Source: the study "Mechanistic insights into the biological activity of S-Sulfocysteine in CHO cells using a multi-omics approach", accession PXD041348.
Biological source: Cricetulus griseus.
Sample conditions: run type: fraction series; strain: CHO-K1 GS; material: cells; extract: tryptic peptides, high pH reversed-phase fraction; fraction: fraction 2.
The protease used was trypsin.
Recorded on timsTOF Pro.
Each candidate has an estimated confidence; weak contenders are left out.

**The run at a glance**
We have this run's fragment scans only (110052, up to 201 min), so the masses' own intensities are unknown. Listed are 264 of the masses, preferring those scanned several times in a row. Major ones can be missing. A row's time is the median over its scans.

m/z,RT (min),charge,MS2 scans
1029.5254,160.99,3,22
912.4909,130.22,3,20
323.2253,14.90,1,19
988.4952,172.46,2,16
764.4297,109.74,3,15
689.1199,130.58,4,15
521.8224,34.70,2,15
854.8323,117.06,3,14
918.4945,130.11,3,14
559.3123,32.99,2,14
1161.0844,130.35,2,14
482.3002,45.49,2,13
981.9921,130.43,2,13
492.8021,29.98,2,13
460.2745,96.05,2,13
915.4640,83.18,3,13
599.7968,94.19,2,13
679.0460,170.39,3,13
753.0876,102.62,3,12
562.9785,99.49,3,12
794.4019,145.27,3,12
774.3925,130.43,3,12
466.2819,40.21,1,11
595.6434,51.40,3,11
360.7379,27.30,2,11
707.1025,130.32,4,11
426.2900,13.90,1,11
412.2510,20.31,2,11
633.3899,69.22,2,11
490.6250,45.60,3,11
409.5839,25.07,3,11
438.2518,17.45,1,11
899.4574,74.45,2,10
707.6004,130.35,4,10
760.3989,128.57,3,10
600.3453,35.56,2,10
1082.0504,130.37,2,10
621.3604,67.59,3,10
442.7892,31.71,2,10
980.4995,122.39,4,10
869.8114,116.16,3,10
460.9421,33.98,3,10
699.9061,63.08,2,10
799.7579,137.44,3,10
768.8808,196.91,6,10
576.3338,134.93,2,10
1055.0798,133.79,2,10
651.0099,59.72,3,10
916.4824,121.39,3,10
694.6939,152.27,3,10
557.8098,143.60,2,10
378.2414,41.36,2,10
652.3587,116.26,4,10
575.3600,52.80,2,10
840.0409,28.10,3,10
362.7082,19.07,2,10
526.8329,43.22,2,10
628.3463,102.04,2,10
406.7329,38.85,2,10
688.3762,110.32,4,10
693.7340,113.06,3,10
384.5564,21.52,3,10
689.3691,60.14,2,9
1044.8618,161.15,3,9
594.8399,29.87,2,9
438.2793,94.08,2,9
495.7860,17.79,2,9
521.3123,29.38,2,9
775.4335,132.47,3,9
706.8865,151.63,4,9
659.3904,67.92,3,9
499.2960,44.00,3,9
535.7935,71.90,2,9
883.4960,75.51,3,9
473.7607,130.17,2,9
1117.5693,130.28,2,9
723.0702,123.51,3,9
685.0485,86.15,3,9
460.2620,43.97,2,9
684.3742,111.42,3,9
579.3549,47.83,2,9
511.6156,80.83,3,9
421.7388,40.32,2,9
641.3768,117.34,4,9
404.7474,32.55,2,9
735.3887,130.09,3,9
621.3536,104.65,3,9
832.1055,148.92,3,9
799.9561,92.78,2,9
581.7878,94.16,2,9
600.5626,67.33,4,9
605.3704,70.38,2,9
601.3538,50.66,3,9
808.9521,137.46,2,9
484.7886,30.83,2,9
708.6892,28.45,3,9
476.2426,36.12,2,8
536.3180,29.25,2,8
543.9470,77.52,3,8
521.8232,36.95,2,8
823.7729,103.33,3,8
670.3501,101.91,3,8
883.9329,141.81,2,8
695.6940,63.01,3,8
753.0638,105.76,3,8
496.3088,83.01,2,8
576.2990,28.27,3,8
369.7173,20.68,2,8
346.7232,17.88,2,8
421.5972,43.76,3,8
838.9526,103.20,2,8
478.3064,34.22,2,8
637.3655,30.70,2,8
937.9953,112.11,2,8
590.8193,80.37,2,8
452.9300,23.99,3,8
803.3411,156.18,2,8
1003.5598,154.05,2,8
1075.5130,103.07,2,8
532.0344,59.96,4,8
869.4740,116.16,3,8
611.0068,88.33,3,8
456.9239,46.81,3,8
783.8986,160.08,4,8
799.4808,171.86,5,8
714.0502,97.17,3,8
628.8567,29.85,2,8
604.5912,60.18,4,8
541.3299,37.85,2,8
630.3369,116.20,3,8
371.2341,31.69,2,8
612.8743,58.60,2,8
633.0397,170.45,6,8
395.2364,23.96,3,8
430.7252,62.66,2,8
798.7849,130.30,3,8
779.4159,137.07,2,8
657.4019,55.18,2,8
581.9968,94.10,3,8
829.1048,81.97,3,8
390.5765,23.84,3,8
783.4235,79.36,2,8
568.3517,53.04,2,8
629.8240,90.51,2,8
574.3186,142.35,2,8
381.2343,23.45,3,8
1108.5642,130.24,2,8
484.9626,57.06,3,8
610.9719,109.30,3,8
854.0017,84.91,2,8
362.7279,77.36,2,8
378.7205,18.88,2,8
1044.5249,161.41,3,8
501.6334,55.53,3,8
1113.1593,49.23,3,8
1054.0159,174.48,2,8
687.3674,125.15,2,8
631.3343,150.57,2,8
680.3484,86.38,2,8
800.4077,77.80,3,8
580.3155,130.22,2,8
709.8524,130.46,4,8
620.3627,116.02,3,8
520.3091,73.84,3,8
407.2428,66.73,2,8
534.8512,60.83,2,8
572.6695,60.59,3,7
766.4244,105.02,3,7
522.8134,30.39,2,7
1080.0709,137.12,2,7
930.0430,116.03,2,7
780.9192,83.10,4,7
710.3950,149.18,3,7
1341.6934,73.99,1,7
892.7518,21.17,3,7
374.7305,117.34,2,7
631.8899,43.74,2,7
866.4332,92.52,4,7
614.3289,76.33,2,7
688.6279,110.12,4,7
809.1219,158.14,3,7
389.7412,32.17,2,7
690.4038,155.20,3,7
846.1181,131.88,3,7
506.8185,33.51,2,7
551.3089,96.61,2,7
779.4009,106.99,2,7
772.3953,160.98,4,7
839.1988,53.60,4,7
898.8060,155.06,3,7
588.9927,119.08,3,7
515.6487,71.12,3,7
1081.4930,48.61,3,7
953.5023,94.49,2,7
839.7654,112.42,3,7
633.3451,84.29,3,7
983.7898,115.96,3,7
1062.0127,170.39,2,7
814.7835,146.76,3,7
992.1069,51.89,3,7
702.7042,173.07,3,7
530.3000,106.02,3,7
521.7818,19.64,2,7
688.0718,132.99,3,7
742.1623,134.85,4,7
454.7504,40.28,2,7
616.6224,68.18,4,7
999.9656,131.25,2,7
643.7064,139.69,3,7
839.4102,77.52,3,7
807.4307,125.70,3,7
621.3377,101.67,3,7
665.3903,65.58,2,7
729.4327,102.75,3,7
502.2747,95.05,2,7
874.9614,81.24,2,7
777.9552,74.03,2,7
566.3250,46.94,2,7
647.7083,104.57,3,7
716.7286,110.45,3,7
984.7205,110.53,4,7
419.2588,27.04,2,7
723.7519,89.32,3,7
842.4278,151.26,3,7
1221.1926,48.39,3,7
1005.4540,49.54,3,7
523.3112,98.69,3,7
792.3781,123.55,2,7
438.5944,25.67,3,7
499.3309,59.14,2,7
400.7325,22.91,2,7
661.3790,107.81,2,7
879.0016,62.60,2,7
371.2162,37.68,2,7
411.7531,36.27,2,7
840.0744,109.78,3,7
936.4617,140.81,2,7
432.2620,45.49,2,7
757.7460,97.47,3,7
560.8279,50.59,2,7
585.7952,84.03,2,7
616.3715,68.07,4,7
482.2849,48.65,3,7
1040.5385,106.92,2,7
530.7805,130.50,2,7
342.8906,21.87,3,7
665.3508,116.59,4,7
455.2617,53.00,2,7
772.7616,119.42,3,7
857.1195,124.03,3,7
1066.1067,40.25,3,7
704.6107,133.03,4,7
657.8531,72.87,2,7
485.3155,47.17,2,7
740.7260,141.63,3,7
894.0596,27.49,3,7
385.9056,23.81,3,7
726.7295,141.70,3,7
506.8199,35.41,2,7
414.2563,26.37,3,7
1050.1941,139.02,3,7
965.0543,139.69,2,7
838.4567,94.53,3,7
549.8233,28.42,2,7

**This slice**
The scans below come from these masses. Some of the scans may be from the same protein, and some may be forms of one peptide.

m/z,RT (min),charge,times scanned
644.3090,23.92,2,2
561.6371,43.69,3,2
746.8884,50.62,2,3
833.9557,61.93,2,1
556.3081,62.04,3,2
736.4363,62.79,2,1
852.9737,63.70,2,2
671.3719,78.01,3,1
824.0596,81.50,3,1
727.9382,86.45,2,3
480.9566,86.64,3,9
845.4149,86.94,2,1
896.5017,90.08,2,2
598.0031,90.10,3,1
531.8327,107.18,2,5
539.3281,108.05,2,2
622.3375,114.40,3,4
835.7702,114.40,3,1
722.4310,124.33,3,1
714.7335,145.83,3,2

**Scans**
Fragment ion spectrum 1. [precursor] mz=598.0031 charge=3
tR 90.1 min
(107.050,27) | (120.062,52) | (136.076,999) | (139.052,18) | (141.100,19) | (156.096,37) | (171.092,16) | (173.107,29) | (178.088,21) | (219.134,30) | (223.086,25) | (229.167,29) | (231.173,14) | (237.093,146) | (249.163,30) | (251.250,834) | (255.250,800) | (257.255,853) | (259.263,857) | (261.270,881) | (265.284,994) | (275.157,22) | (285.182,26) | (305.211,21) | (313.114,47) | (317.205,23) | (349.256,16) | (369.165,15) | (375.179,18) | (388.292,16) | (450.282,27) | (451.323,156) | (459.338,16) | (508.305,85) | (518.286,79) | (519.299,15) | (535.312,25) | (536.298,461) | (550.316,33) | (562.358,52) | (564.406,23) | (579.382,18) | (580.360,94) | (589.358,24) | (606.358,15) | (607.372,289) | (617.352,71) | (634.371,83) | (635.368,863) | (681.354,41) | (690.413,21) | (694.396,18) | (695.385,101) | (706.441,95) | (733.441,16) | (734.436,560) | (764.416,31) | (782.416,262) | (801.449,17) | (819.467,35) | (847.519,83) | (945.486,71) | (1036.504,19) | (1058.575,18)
Peak assignments: 451.323 (y(1)); 580.360 (y(2)); 695.385 (y(3)); 782.416 (y(4)); 945.486 (y(5)); 1058.575 (y(6)); 536.298 (b(3)); 635.368 (b(4)); 734.436 (b(5)); 847.519 (b(6)); 562.358 (y(2)-H2O); 764.416 (y(4)-H2O); 518.286 (b(3)-H2O); 617.352 (b(4)-H2O); 508.305 (a(3)); 607.372 (a(4)); 706.441 (a(5)); 136.076 (Imm-Y)
Match: (+304.21)-GSSVVLYSDEK(+304.21)
Est. probability: 0.99

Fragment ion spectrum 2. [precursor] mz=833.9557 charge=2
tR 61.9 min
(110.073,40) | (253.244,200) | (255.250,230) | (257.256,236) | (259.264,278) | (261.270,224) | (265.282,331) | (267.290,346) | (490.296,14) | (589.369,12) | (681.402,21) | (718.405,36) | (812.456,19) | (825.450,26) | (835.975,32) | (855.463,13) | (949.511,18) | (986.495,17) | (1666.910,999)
Peak assignments: 681.402 (y(3)); 812.456 (y(4)); 949.511 (y(5)); 490.296 (b(2)); 589.369 (b(3)); 718.405 (b(4)); 855.463 (b(5)); 986.495 (b(6)); 825.450 (p-NH3^2+); 1666.910 (p); 110.073 (Imm-H)
Match: (+304.21)-ANVEHMTEK(+304.21)
Est. probability: 0.90

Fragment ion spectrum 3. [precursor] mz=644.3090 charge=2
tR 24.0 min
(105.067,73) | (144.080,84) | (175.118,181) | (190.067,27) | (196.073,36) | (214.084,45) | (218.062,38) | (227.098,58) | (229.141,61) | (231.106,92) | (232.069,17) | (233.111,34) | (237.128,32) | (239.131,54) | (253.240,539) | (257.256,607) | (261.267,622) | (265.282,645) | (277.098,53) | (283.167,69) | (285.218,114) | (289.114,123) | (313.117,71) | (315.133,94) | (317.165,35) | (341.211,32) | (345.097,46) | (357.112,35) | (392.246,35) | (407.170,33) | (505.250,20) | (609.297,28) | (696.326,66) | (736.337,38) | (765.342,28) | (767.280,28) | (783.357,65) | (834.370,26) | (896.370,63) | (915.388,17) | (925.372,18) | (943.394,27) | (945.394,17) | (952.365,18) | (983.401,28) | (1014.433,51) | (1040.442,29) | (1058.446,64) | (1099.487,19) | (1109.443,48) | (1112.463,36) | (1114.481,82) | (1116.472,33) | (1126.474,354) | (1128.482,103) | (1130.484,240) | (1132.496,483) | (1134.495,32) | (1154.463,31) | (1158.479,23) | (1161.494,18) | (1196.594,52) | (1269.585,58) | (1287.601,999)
Peak assignments: 175.118 (y(1)); 505.250 (y(4)); 736.337 (y(7)); 896.370 (y(8)); 392.246 (b(1)); 609.297 (b(3)); 696.326 (b(4)); 783.357 (b(5)); 943.394 (b(6)); 1014.433 (b(7)); 765.342 (b(5)-H2O); 925.372 (b(6)-H2O); 1287.601 (p)
Match: (+304.21)-SC(+57.02)GSSC(+57.02)AVR
Est. probability: 0.90

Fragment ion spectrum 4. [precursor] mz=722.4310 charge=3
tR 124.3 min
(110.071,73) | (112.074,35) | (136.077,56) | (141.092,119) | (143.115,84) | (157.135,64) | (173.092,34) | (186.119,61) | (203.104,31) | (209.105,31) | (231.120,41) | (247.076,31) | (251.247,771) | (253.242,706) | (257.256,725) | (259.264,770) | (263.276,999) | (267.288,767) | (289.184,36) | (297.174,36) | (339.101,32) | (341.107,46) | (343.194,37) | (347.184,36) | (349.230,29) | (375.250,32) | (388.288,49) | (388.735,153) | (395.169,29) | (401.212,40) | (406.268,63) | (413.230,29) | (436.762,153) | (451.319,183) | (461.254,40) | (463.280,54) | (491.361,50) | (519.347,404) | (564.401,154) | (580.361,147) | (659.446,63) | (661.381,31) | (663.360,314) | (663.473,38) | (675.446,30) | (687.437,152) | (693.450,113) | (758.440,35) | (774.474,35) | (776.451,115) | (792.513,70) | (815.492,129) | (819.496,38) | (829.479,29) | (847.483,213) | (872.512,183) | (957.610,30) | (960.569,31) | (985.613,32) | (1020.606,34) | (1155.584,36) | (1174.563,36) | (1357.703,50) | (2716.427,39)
Peak assignments: 451.319 (y(1)); 580.361 (y(2)); 693.450 (y(3)); 792.513 (y(4)); 406.268 (b(1)); 519.347 (b(2)); 687.437 (b(4)); 815.492 (b(5)); 872.512 (b(6)); 985.613 (b(7)); 675.446 (y(3)-H2O); 957.610 (a(7))
Match: (+304.21)-TLPAQGLSTAEVLEK(+304.21)
Est. probability: 0.99

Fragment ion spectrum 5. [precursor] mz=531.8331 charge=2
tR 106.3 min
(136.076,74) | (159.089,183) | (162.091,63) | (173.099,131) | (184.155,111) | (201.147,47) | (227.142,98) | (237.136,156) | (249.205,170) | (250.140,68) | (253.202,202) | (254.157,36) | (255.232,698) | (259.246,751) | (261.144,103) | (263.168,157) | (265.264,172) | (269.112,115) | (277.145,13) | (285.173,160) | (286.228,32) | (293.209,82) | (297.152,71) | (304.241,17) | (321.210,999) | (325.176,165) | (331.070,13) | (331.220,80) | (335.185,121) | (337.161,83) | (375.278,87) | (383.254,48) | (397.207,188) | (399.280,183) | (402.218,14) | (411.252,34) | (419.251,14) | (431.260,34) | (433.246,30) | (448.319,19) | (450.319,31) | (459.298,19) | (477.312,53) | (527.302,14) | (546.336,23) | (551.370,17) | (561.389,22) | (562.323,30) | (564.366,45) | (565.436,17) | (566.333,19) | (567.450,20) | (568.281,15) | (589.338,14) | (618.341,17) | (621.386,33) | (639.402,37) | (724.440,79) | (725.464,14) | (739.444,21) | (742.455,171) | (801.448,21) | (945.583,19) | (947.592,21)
Peak assignments: -
Match: no reliable match

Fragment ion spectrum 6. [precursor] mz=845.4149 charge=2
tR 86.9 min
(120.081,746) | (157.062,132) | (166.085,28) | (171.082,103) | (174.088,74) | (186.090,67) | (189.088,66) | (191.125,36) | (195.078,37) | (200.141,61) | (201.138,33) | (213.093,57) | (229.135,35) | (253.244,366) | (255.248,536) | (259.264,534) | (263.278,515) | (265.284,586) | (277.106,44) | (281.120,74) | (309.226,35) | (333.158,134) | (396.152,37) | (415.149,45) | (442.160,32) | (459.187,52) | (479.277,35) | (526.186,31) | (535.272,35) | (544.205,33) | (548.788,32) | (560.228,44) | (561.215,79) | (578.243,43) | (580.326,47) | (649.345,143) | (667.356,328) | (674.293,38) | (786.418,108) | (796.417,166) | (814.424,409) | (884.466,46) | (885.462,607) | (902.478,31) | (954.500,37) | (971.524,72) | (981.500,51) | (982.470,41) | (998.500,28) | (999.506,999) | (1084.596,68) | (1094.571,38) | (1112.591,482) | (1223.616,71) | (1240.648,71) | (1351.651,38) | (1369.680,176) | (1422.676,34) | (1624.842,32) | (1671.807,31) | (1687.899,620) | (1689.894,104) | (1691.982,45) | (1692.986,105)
Peak assignments: 578.243 (y(5)); 479.277 (b(2)); 580.326 (b(3)); 667.356 (b(4)); 814.424 (b(5)); 885.462 (b(6)); 999.506 (b(7)); 1112.591 (b(8)); 1240.648 (b(9)); 1369.680 (b(10)); 189.088 (y(2)-H2O); 560.228 (y(5)-H2O); 561.215 (y(5)-NH3); 674.293 (y(6)-NH3); 649.345 (b(4)-H2O); 796.417 (b(5)-H2O); 981.500 (b(7)-H2O); 982.470 (b(7)-NH3); 1094.571 (b(8)-H2O); 1223.616 (b(9)-NH3); 1084.596 (a(8)); 333.158 (internal FAN); 120.081 (Imm-F)
Match: (+304.21)-SSTSFANIQENST
Est. probability: 0.99

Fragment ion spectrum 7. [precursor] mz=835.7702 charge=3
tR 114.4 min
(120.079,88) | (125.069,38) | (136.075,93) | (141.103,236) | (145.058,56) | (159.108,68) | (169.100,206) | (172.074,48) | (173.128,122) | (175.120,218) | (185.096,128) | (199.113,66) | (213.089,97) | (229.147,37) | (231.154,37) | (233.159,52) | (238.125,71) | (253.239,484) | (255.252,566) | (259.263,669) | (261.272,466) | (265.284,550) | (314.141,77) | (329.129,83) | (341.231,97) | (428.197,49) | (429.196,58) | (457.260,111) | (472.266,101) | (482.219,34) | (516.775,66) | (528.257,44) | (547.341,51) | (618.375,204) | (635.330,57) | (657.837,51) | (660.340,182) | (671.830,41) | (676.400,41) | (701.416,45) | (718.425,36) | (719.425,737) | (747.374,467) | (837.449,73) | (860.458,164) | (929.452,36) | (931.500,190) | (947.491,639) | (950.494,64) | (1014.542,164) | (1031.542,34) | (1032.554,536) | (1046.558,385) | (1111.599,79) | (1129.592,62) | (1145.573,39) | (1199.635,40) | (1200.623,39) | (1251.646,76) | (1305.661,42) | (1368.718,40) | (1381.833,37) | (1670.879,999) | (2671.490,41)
Peak assignments: 175.120 (y(1)); 660.340 (y(6)); 747.374 (y(7)); 860.458 (y(8)); 947.491 (y(9)); 1046.558 (y(10)); 1305.661 (y(12)); 547.341 (b(2)); 618.375 (b(3)); 719.425 (b(4)); 931.500 (b(6)); 1032.554 (b(7)); 1129.592 (b(8)); 701.416 (b(4)-H2O); 1014.542 (b(7)-H2O); 1111.599 (b(8)-H2O); 329.129 (internal PAC(+57.02)); 428.197 (internal PAC(+57.02)V)
Match: (+304.21)-LEATPDTPAC(+57.02)VVSLSGNQSVR
Est. probability: 0.99

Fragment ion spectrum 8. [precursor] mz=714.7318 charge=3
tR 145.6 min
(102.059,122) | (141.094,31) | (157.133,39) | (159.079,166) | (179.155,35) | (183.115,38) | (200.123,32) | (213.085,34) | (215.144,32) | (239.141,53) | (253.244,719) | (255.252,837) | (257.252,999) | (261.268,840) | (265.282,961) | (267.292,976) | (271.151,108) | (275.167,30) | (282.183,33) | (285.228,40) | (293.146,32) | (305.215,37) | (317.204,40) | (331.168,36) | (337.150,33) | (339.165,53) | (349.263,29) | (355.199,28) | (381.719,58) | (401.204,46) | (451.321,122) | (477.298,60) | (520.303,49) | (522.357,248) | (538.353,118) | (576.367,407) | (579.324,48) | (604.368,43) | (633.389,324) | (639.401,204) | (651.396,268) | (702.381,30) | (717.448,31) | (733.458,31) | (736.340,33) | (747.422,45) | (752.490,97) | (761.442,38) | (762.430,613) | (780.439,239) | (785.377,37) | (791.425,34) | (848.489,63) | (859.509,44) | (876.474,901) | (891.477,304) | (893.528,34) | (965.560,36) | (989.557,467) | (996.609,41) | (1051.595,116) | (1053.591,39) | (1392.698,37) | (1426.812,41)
Peak assignments: 451.321 (y(1)); 538.353 (y(2)); 639.401 (y(3)); 752.490 (y(4)); 520.303 (b(3)); 633.389 (b(4)); 762.430 (b(5)); 891.477 (b(6)); 305.215 (intact tag)
Match: (+304.21)-SAGLEEIEQELTSK(+304.21)
Est. probability: 0.99

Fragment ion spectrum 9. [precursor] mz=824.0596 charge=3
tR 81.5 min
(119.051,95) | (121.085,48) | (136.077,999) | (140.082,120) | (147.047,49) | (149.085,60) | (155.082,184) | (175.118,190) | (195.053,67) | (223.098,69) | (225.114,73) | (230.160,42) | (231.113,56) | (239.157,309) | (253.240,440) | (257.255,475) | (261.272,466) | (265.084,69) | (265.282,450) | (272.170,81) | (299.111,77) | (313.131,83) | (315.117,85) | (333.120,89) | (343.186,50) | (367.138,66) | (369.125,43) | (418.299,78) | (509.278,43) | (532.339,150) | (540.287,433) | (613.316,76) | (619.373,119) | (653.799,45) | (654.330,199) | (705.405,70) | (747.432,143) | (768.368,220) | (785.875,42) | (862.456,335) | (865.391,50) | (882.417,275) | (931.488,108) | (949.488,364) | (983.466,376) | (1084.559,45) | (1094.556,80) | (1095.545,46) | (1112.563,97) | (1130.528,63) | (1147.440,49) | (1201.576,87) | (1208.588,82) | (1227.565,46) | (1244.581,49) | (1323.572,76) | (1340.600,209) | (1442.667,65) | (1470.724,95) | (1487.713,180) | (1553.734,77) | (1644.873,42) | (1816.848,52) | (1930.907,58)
Peak assignments: 175.118 (y(1)); 272.170 (y(2)); 540.287 (y(5)); 654.330 (y(6)); 768.368 (y(7)); 882.417 (y(8)); 983.466 (y(9)); 1130.528 (y(10)); 1244.581 (y(11)); 418.299 (b(1)); 532.339 (b(2)); 619.373 (b(3)); 747.432 (b(4)); 862.456 (b(5)); 949.488 (b(6)); 1112.563 (b(7)); 1487.713 (b(10)); 1816.848 (b(13)); 1930.907 (b(14)); 865.391 (y(8)-NH3); 1227.565 (y(11)-NH3); 1340.600 (y(12)-H2O); 931.488 (b(6)-H2O); 1094.556 (b(7)-H2O); 1095.545 (b(7)-NH3); 1208.588 (b(8)-H2O); 1084.559 (a(7)); 155.082 (internal PG); 136.077 (Imm-Y)
Match: (+304.21)-LNSQDSYNNFTNNNPGNPR
Est. probability: 0.99

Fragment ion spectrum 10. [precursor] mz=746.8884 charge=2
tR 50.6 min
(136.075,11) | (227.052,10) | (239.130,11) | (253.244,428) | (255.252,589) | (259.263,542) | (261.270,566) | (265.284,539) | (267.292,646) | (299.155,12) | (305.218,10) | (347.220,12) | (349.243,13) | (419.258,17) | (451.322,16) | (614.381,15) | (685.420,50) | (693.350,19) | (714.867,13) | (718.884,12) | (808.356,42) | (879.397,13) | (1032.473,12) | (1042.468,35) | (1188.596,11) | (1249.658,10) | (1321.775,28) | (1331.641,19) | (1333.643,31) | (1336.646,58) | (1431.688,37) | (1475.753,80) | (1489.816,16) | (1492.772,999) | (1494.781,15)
Peak assignments: 451.322 (y(1)); 614.381 (y(2)); 685.420 (y(3)); 419.258 (b(1)); 808.356 (b(4)); 879.397 (b(5)); 1042.468 (b(6)); 1492.772 (p); 136.075 (Imm-Y)
Match: (+304.21)-NC(+57.02)NDAYK(+304.21)
Est. probability: 0.90

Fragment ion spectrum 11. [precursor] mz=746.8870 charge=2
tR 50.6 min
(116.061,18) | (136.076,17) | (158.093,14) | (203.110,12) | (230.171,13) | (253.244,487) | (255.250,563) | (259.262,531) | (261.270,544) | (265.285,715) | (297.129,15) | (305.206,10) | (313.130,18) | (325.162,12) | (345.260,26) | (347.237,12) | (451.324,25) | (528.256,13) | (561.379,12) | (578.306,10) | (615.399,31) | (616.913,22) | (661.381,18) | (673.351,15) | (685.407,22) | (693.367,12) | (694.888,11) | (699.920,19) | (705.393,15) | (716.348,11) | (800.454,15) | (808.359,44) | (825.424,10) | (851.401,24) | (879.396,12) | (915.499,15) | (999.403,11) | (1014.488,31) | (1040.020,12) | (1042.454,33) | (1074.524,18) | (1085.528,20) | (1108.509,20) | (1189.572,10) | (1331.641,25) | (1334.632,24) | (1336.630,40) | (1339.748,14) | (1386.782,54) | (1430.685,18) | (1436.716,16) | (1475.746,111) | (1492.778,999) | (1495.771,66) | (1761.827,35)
The same precursor as scan 10 and at about the same time. Shared peaks include scan 10's b(4), b(5), b(6), y(1) and y(3).
Peak assignments: 451.324 (y(1)); 685.407 (y(3)); 800.454 (y(4)); 1074.524 (y(6)); 808.359 (b(4)); 879.396 (b(5)); 1042.454 (b(6)); 851.401 (a(5)); 1492.778 (p); 136.076 (Imm-Y)
Match: (+304.21)-NC(+57.02)NDAYK(+304.21)
Est. probability: 0.90

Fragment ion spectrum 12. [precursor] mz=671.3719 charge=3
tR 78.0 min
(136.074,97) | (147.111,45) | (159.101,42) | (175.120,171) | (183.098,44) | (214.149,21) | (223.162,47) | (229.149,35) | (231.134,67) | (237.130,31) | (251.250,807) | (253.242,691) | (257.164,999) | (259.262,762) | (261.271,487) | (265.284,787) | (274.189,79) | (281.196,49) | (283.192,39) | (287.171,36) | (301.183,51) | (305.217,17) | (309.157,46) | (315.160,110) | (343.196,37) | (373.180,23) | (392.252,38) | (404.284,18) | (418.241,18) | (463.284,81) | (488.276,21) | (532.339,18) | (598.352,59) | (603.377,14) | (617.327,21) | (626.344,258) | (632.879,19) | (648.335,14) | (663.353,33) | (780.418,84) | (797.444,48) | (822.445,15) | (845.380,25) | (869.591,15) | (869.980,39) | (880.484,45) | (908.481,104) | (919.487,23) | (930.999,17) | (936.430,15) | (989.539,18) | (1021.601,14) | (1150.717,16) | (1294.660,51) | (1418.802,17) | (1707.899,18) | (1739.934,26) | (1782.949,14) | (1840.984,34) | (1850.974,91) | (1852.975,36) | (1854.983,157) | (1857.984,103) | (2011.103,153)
Peak assignments: 175.120 (y(1)); 274.189 (y(2)); 488.276 (y(4)); 617.327 (y(5)); 404.284 (b(1)); 603.377 (b(3)); 1150.717 (b(5)); 632.879 (b(6)^2+); 869.980 (b(10)^2+); 919.487 (b(11)^2+); 257.164 (y(2)-NH3); 845.380 (y(7)-NH3); 305.217 (intact tag)
Match: (+304.21)-VAQDK(+304.21)NMEVDVR
Est. probability: 0.99

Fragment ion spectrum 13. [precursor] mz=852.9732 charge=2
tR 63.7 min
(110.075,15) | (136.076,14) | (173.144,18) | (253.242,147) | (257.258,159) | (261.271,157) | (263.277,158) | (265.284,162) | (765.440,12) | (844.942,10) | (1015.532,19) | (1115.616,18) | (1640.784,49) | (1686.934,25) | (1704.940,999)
Peak assignments: 765.440 (y(4)); 1015.532 (y(6)); 1704.940 (p); 136.076 (Imm-Y)
Match: (+304.21)-ASGAVYSGEQK(+304.21)
Est. probability: 0.60

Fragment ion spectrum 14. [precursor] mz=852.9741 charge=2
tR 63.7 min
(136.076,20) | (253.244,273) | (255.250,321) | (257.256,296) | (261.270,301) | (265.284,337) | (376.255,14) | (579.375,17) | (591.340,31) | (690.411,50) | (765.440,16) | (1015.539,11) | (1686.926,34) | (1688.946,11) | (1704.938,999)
Peak assignments: 579.375 (y(2)); 765.440 (y(4)); 1015.539 (y(6)); 376.255 (b(1)); 591.340 (b(4)); 690.411 (b(5)); 1704.938 (p); 136.076 (Imm-Y)
Match: (+304.21)-ASGAVYSGEQK(+304.21)
Est. probability: 0.90

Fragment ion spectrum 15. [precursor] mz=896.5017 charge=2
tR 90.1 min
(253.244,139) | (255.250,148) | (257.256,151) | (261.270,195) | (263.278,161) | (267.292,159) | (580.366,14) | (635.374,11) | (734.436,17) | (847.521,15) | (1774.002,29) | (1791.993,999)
The same neutral mass as scan 1, in a different charge state and at about the same time. Recurring here: scan 1's b(4), b(5), b(6) and y(2).
Peak assignments: 580.366 (y(2)); 635.374 (b(4)); 734.436 (b(5)); 847.521 (b(6)); 1791.993 (p)
Match: (+304.21)-GSSVVLYSDEK(+304.21)
Est. probability: 0.90

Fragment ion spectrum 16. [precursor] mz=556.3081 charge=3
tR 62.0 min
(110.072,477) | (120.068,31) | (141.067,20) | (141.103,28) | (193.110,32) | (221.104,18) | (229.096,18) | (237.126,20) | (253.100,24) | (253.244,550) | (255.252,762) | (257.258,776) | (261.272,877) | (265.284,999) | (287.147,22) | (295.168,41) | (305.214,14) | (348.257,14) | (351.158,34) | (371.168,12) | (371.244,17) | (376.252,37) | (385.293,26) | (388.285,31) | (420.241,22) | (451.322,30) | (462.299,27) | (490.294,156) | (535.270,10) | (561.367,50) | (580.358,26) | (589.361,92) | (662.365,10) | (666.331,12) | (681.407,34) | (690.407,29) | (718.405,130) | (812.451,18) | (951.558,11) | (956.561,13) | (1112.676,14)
The same neutral mass as scan 2, at another charge and at about the same time. Recurring here: scan 2's b(2), b(3), b(4), y(3) and y(4).
Peak assignments: 451.322 (y(1)); 580.358 (y(2)); 681.407 (y(3)); 812.451 (y(4)); 376.252 (b(1)); 490.294 (b(2)); 589.361 (b(3)); 718.405 (b(4)); 535.270 (b(7)-H2O^2+); 348.257 (a(1)); 462.299 (a(2)); 561.367 (a(3)); 690.407 (a(4)); 110.072 (Imm-H); 305.214 (intact tag)
Match: (+304.21)-ANVEHMTEK(+304.21)
Est. probability: 0.99

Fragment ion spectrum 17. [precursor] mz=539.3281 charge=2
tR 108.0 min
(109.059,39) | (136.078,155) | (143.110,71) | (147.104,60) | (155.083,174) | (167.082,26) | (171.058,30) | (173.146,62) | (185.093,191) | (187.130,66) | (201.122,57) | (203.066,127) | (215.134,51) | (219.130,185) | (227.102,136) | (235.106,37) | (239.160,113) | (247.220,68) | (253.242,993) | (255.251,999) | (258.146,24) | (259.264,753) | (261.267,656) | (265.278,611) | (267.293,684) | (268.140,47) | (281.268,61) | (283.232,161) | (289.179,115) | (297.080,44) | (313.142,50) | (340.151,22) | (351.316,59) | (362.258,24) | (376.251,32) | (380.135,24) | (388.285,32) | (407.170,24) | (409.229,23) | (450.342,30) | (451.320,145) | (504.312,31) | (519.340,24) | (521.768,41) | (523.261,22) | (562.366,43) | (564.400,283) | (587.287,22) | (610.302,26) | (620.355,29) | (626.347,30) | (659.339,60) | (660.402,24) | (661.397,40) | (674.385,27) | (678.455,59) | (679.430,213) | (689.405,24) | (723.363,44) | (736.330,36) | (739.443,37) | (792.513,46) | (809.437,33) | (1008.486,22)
Peak assignments: 451.320 (y(1)); 564.400 (y(2)); 679.430 (y(3)); 792.513 (y(4)); 185.093 (b(2)); 167.082 (b(2)-H2O); 258.146 (a(3))
Match: (+42.01)-AATLDLK(+304.21)
Est. probability: 0.90

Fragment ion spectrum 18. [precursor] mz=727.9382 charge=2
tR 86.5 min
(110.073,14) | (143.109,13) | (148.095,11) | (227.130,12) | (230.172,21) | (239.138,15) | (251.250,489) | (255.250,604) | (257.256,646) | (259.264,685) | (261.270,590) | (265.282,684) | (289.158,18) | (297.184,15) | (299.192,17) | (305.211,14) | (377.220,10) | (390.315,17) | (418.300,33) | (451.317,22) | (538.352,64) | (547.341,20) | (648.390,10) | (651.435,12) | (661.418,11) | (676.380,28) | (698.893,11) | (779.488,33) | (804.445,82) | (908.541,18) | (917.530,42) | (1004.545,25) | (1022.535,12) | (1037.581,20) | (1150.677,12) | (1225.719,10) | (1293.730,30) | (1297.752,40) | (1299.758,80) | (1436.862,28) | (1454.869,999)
Peak assignments: 451.317 (y(1)); 538.352 (y(2)); 651.435 (y(3)); 779.488 (y(4)); 908.541 (y(5)); 1037.581 (y(6)); 418.300 (b(1)); 547.341 (b(2)); 676.380 (b(3)); 804.445 (b(4)); 917.530 (b(5)); 1004.545 (b(6)); 648.390 (a(3)); 1454.869 (p)
Match: (+304.21)-IEEQLSK(+304.21)
Est. probability: 0.90

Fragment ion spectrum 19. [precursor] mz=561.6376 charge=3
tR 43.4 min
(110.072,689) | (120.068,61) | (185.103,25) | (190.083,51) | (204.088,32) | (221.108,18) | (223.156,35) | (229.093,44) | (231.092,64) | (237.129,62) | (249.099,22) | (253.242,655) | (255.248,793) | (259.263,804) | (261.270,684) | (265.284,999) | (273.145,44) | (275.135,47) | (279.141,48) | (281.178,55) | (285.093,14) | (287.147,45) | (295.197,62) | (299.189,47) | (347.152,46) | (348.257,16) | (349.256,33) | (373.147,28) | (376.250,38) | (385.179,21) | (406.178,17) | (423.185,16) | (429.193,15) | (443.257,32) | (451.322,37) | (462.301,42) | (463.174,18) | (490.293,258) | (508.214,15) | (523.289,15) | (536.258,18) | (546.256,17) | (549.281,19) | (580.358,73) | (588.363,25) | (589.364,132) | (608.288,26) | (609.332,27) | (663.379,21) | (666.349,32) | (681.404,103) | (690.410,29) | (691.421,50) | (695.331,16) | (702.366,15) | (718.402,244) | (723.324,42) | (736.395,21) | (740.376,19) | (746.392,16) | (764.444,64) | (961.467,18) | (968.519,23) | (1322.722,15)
Relative to scan 16, the neutral mass is about 15.99 Da heavier. Recurring here: that scan's b(1), b(2), b(3), b(4), y(1), y(2) and y(3).
Peak assignments: 451.322 (y(1)); 580.358 (y(2)); 681.404 (y(3)); 376.250 (b(1)); 490.293 (b(2)); 589.364 (b(3)); 718.402 (b(4)); 764.444 (y(4)-CH4SO); 608.288 (b(8)-NH3^2+); 348.257 (a(1)); 462.301 (a(2)); 690.410 (a(4)); 110.072 (Imm-H)
Match: (+304.21)-ANVEHM(+15.99)TEK(+304.21)
Est. probability: 0.99

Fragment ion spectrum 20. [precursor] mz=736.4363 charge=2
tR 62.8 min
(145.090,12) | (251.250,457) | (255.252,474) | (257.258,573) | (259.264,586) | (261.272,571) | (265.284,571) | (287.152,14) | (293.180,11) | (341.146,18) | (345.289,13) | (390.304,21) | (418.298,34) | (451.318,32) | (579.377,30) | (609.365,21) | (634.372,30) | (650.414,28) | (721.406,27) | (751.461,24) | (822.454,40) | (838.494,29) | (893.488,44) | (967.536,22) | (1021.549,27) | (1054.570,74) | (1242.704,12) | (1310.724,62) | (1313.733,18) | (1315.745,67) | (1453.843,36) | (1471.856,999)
Peak assignments: 451.318 (y(1)); 579.377 (y(2)); 650.414 (y(3)); 751.461 (y(4)); 838.494 (y(5)); 967.536 (y(6)); 1054.570 (y(7)); 418.298 (b(1)); 634.372 (b(3)); 721.406 (b(4)); 822.454 (b(5)); 893.488 (b(6)); 1021.549 (b(7)); 390.304 (a(1)); 1471.856 (p)
Match: (+304.21)-ISESTAQK(+304.21)
Est. probability: 0.90

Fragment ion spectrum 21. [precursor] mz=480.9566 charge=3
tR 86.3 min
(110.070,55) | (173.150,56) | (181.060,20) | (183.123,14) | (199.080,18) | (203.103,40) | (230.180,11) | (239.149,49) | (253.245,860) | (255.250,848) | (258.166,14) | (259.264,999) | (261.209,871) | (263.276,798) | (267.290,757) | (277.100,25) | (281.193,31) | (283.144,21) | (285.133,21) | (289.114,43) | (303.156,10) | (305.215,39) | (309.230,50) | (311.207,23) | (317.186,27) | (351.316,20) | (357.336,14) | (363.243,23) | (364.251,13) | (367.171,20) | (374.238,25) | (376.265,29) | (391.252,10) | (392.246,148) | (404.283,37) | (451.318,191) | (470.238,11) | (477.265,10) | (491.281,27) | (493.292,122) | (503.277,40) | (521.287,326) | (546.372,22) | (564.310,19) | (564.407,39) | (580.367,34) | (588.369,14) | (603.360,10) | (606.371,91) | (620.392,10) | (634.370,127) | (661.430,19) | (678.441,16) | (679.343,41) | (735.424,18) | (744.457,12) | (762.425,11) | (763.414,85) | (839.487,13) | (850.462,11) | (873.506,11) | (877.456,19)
Peak assignments: 451.318 (y(1)); 564.407 (y(2)); 678.441 (y(3)); 392.246 (b(1)); 521.287 (b(2)); 634.370 (b(3)); 763.414 (b(4)); 877.456 (b(5)); 503.277 (b(2)-H2O); 364.251 (a(1)); 493.292 (a(2)); 606.371 (a(3)); 305.215 (intact tag)
Match: (+304.21)-SELENIK(+304.21)
Est. probability: 0.99

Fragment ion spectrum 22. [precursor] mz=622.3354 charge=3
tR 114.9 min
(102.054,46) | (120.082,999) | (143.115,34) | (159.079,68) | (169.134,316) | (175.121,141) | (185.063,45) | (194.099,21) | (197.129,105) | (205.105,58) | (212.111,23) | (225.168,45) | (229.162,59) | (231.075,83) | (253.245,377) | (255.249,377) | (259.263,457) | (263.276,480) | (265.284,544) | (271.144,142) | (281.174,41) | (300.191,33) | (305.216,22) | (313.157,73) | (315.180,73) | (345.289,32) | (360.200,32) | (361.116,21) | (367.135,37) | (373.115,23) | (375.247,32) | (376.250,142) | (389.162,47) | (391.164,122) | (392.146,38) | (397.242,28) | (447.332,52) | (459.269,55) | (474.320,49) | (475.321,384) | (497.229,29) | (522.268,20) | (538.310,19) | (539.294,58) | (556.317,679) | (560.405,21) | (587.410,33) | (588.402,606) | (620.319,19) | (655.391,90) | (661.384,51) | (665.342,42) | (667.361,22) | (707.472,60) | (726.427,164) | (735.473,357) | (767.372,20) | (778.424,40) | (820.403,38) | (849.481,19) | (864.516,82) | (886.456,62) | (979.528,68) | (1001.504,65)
Peak assignments: 175.121 (y(1)); 360.200 (y(3)); 459.269 (y(4)); 556.317 (y(5)); 655.391 (y(6)); 726.427 (y(7)); 886.456 (y(8)); 376.250 (b(1)); 475.321 (b(2)); 588.402 (b(3)); 735.473 (b(4)); 864.516 (b(5)); 979.528 (b(6)); 539.294 (y(5)-NH3); 447.332 (a(2)); 560.405 (a(3)); 169.134 (internal VP-CO); 197.129 (internal VP); 392.146 (internal FED); 102.054 (Imm-E); 120.082 (Imm-F); 305.216 (intact tag)
Match: (+304.21)-AVIFEDC(+57.02)AVPVANR
Est. probability: 0.99

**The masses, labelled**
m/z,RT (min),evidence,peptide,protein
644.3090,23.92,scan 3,(+304.21)-SC(+57.02)GSSC(+57.02)AVR,a variant or close relative of Reticulon (A0A8C2MJ08)
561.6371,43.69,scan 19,(+304.21)-ANVEHM(+15.99)TEK(+304.21),Pfkl
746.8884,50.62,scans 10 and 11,(+304.21)-NC(+57.02)NDAYK(+304.21),Ostm1
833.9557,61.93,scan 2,(+304.21)-ANVEHMTEK(+304.21),Pfkl
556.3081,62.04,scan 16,(+304.21)-ANVEHMTEK(+304.21),Pfkl
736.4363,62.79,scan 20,(+304.21)-ISESTAQK(+304.21),Pfkl
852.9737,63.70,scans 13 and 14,(+304.21)-ASGAVYSGEQK(+304.21),Sgpl1
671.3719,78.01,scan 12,(+304.21)-VAQDK(+304.21)NMEVDVR,Sgpl1
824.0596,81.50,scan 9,(+304.21)-LNSQDSYNNFTNNNPGNPR,Bcas3
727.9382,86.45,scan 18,(+304.21)-IEEQLSK(+304.21),Sgpl1
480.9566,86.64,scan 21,(+304.21)-SELENIK(+304.21),Sgpl1
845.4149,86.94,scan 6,(+304.21)-SSTSFANIQENST,Ostm1
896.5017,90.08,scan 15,(+304.21)-GSSVVLYSDEK(+304.21),Sgpl1
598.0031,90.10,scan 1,(+304.21)-GSSVVLYSDEK(+304.21),Sgpl1
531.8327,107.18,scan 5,unknown,-
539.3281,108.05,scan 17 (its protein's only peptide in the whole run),(+42.01)-AATLDLK(+304.21),Ccdc9 (rests on one peptide)
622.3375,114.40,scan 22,(+304.21)-AVIFEDC(+57.02)AVPVANR,Acad8
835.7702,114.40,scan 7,(+304.21)-LEATPDTPAC(+57.02)VVSLSGNQSVR,Pfkl
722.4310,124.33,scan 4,(+304.21)-TLPAQGLSTAEVLEK(+304.21),Sgpl1
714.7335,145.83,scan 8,(+304.21)-SAGLEEIEQELTSK(+304.21),Bcas3

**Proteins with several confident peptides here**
- Scans 1, 4, 12, 14, 15, 18 and 21: 6 peptides of Sphingosine-1-phosphate lyase 1 (Sgpl1, A0A9J7F126). These scans cover residues 156-162, 183-197, 213-223, 327-338, 428-438 and 500-506 of its 636 residues. Scan 13 may belong here too.
- Scans 2, 7, 16, 19 and 20: 3 peptides of ATP-dependent 6-phosphofructokinase (Pfkl, A0A8C2M7T8). These scans cover residues 145-152, 325-345 and 606-614 of its 780 residues.
- Scans 6, 10 and 11: 2 peptides of Osteopetrosis-associated transmembrane protein 1 isoform X1 (Ostm1, A0A9J7FE64). These scans cover residues 242-248 and 341-353 of its 353 residues.
- Scans 8 and 9: 2 peptides of BCAS3 microtubule associated cell migration factor (Bcas3, A0A8C2MR54). These scans cover residues 461-474 and 498-516 of its 928 residues.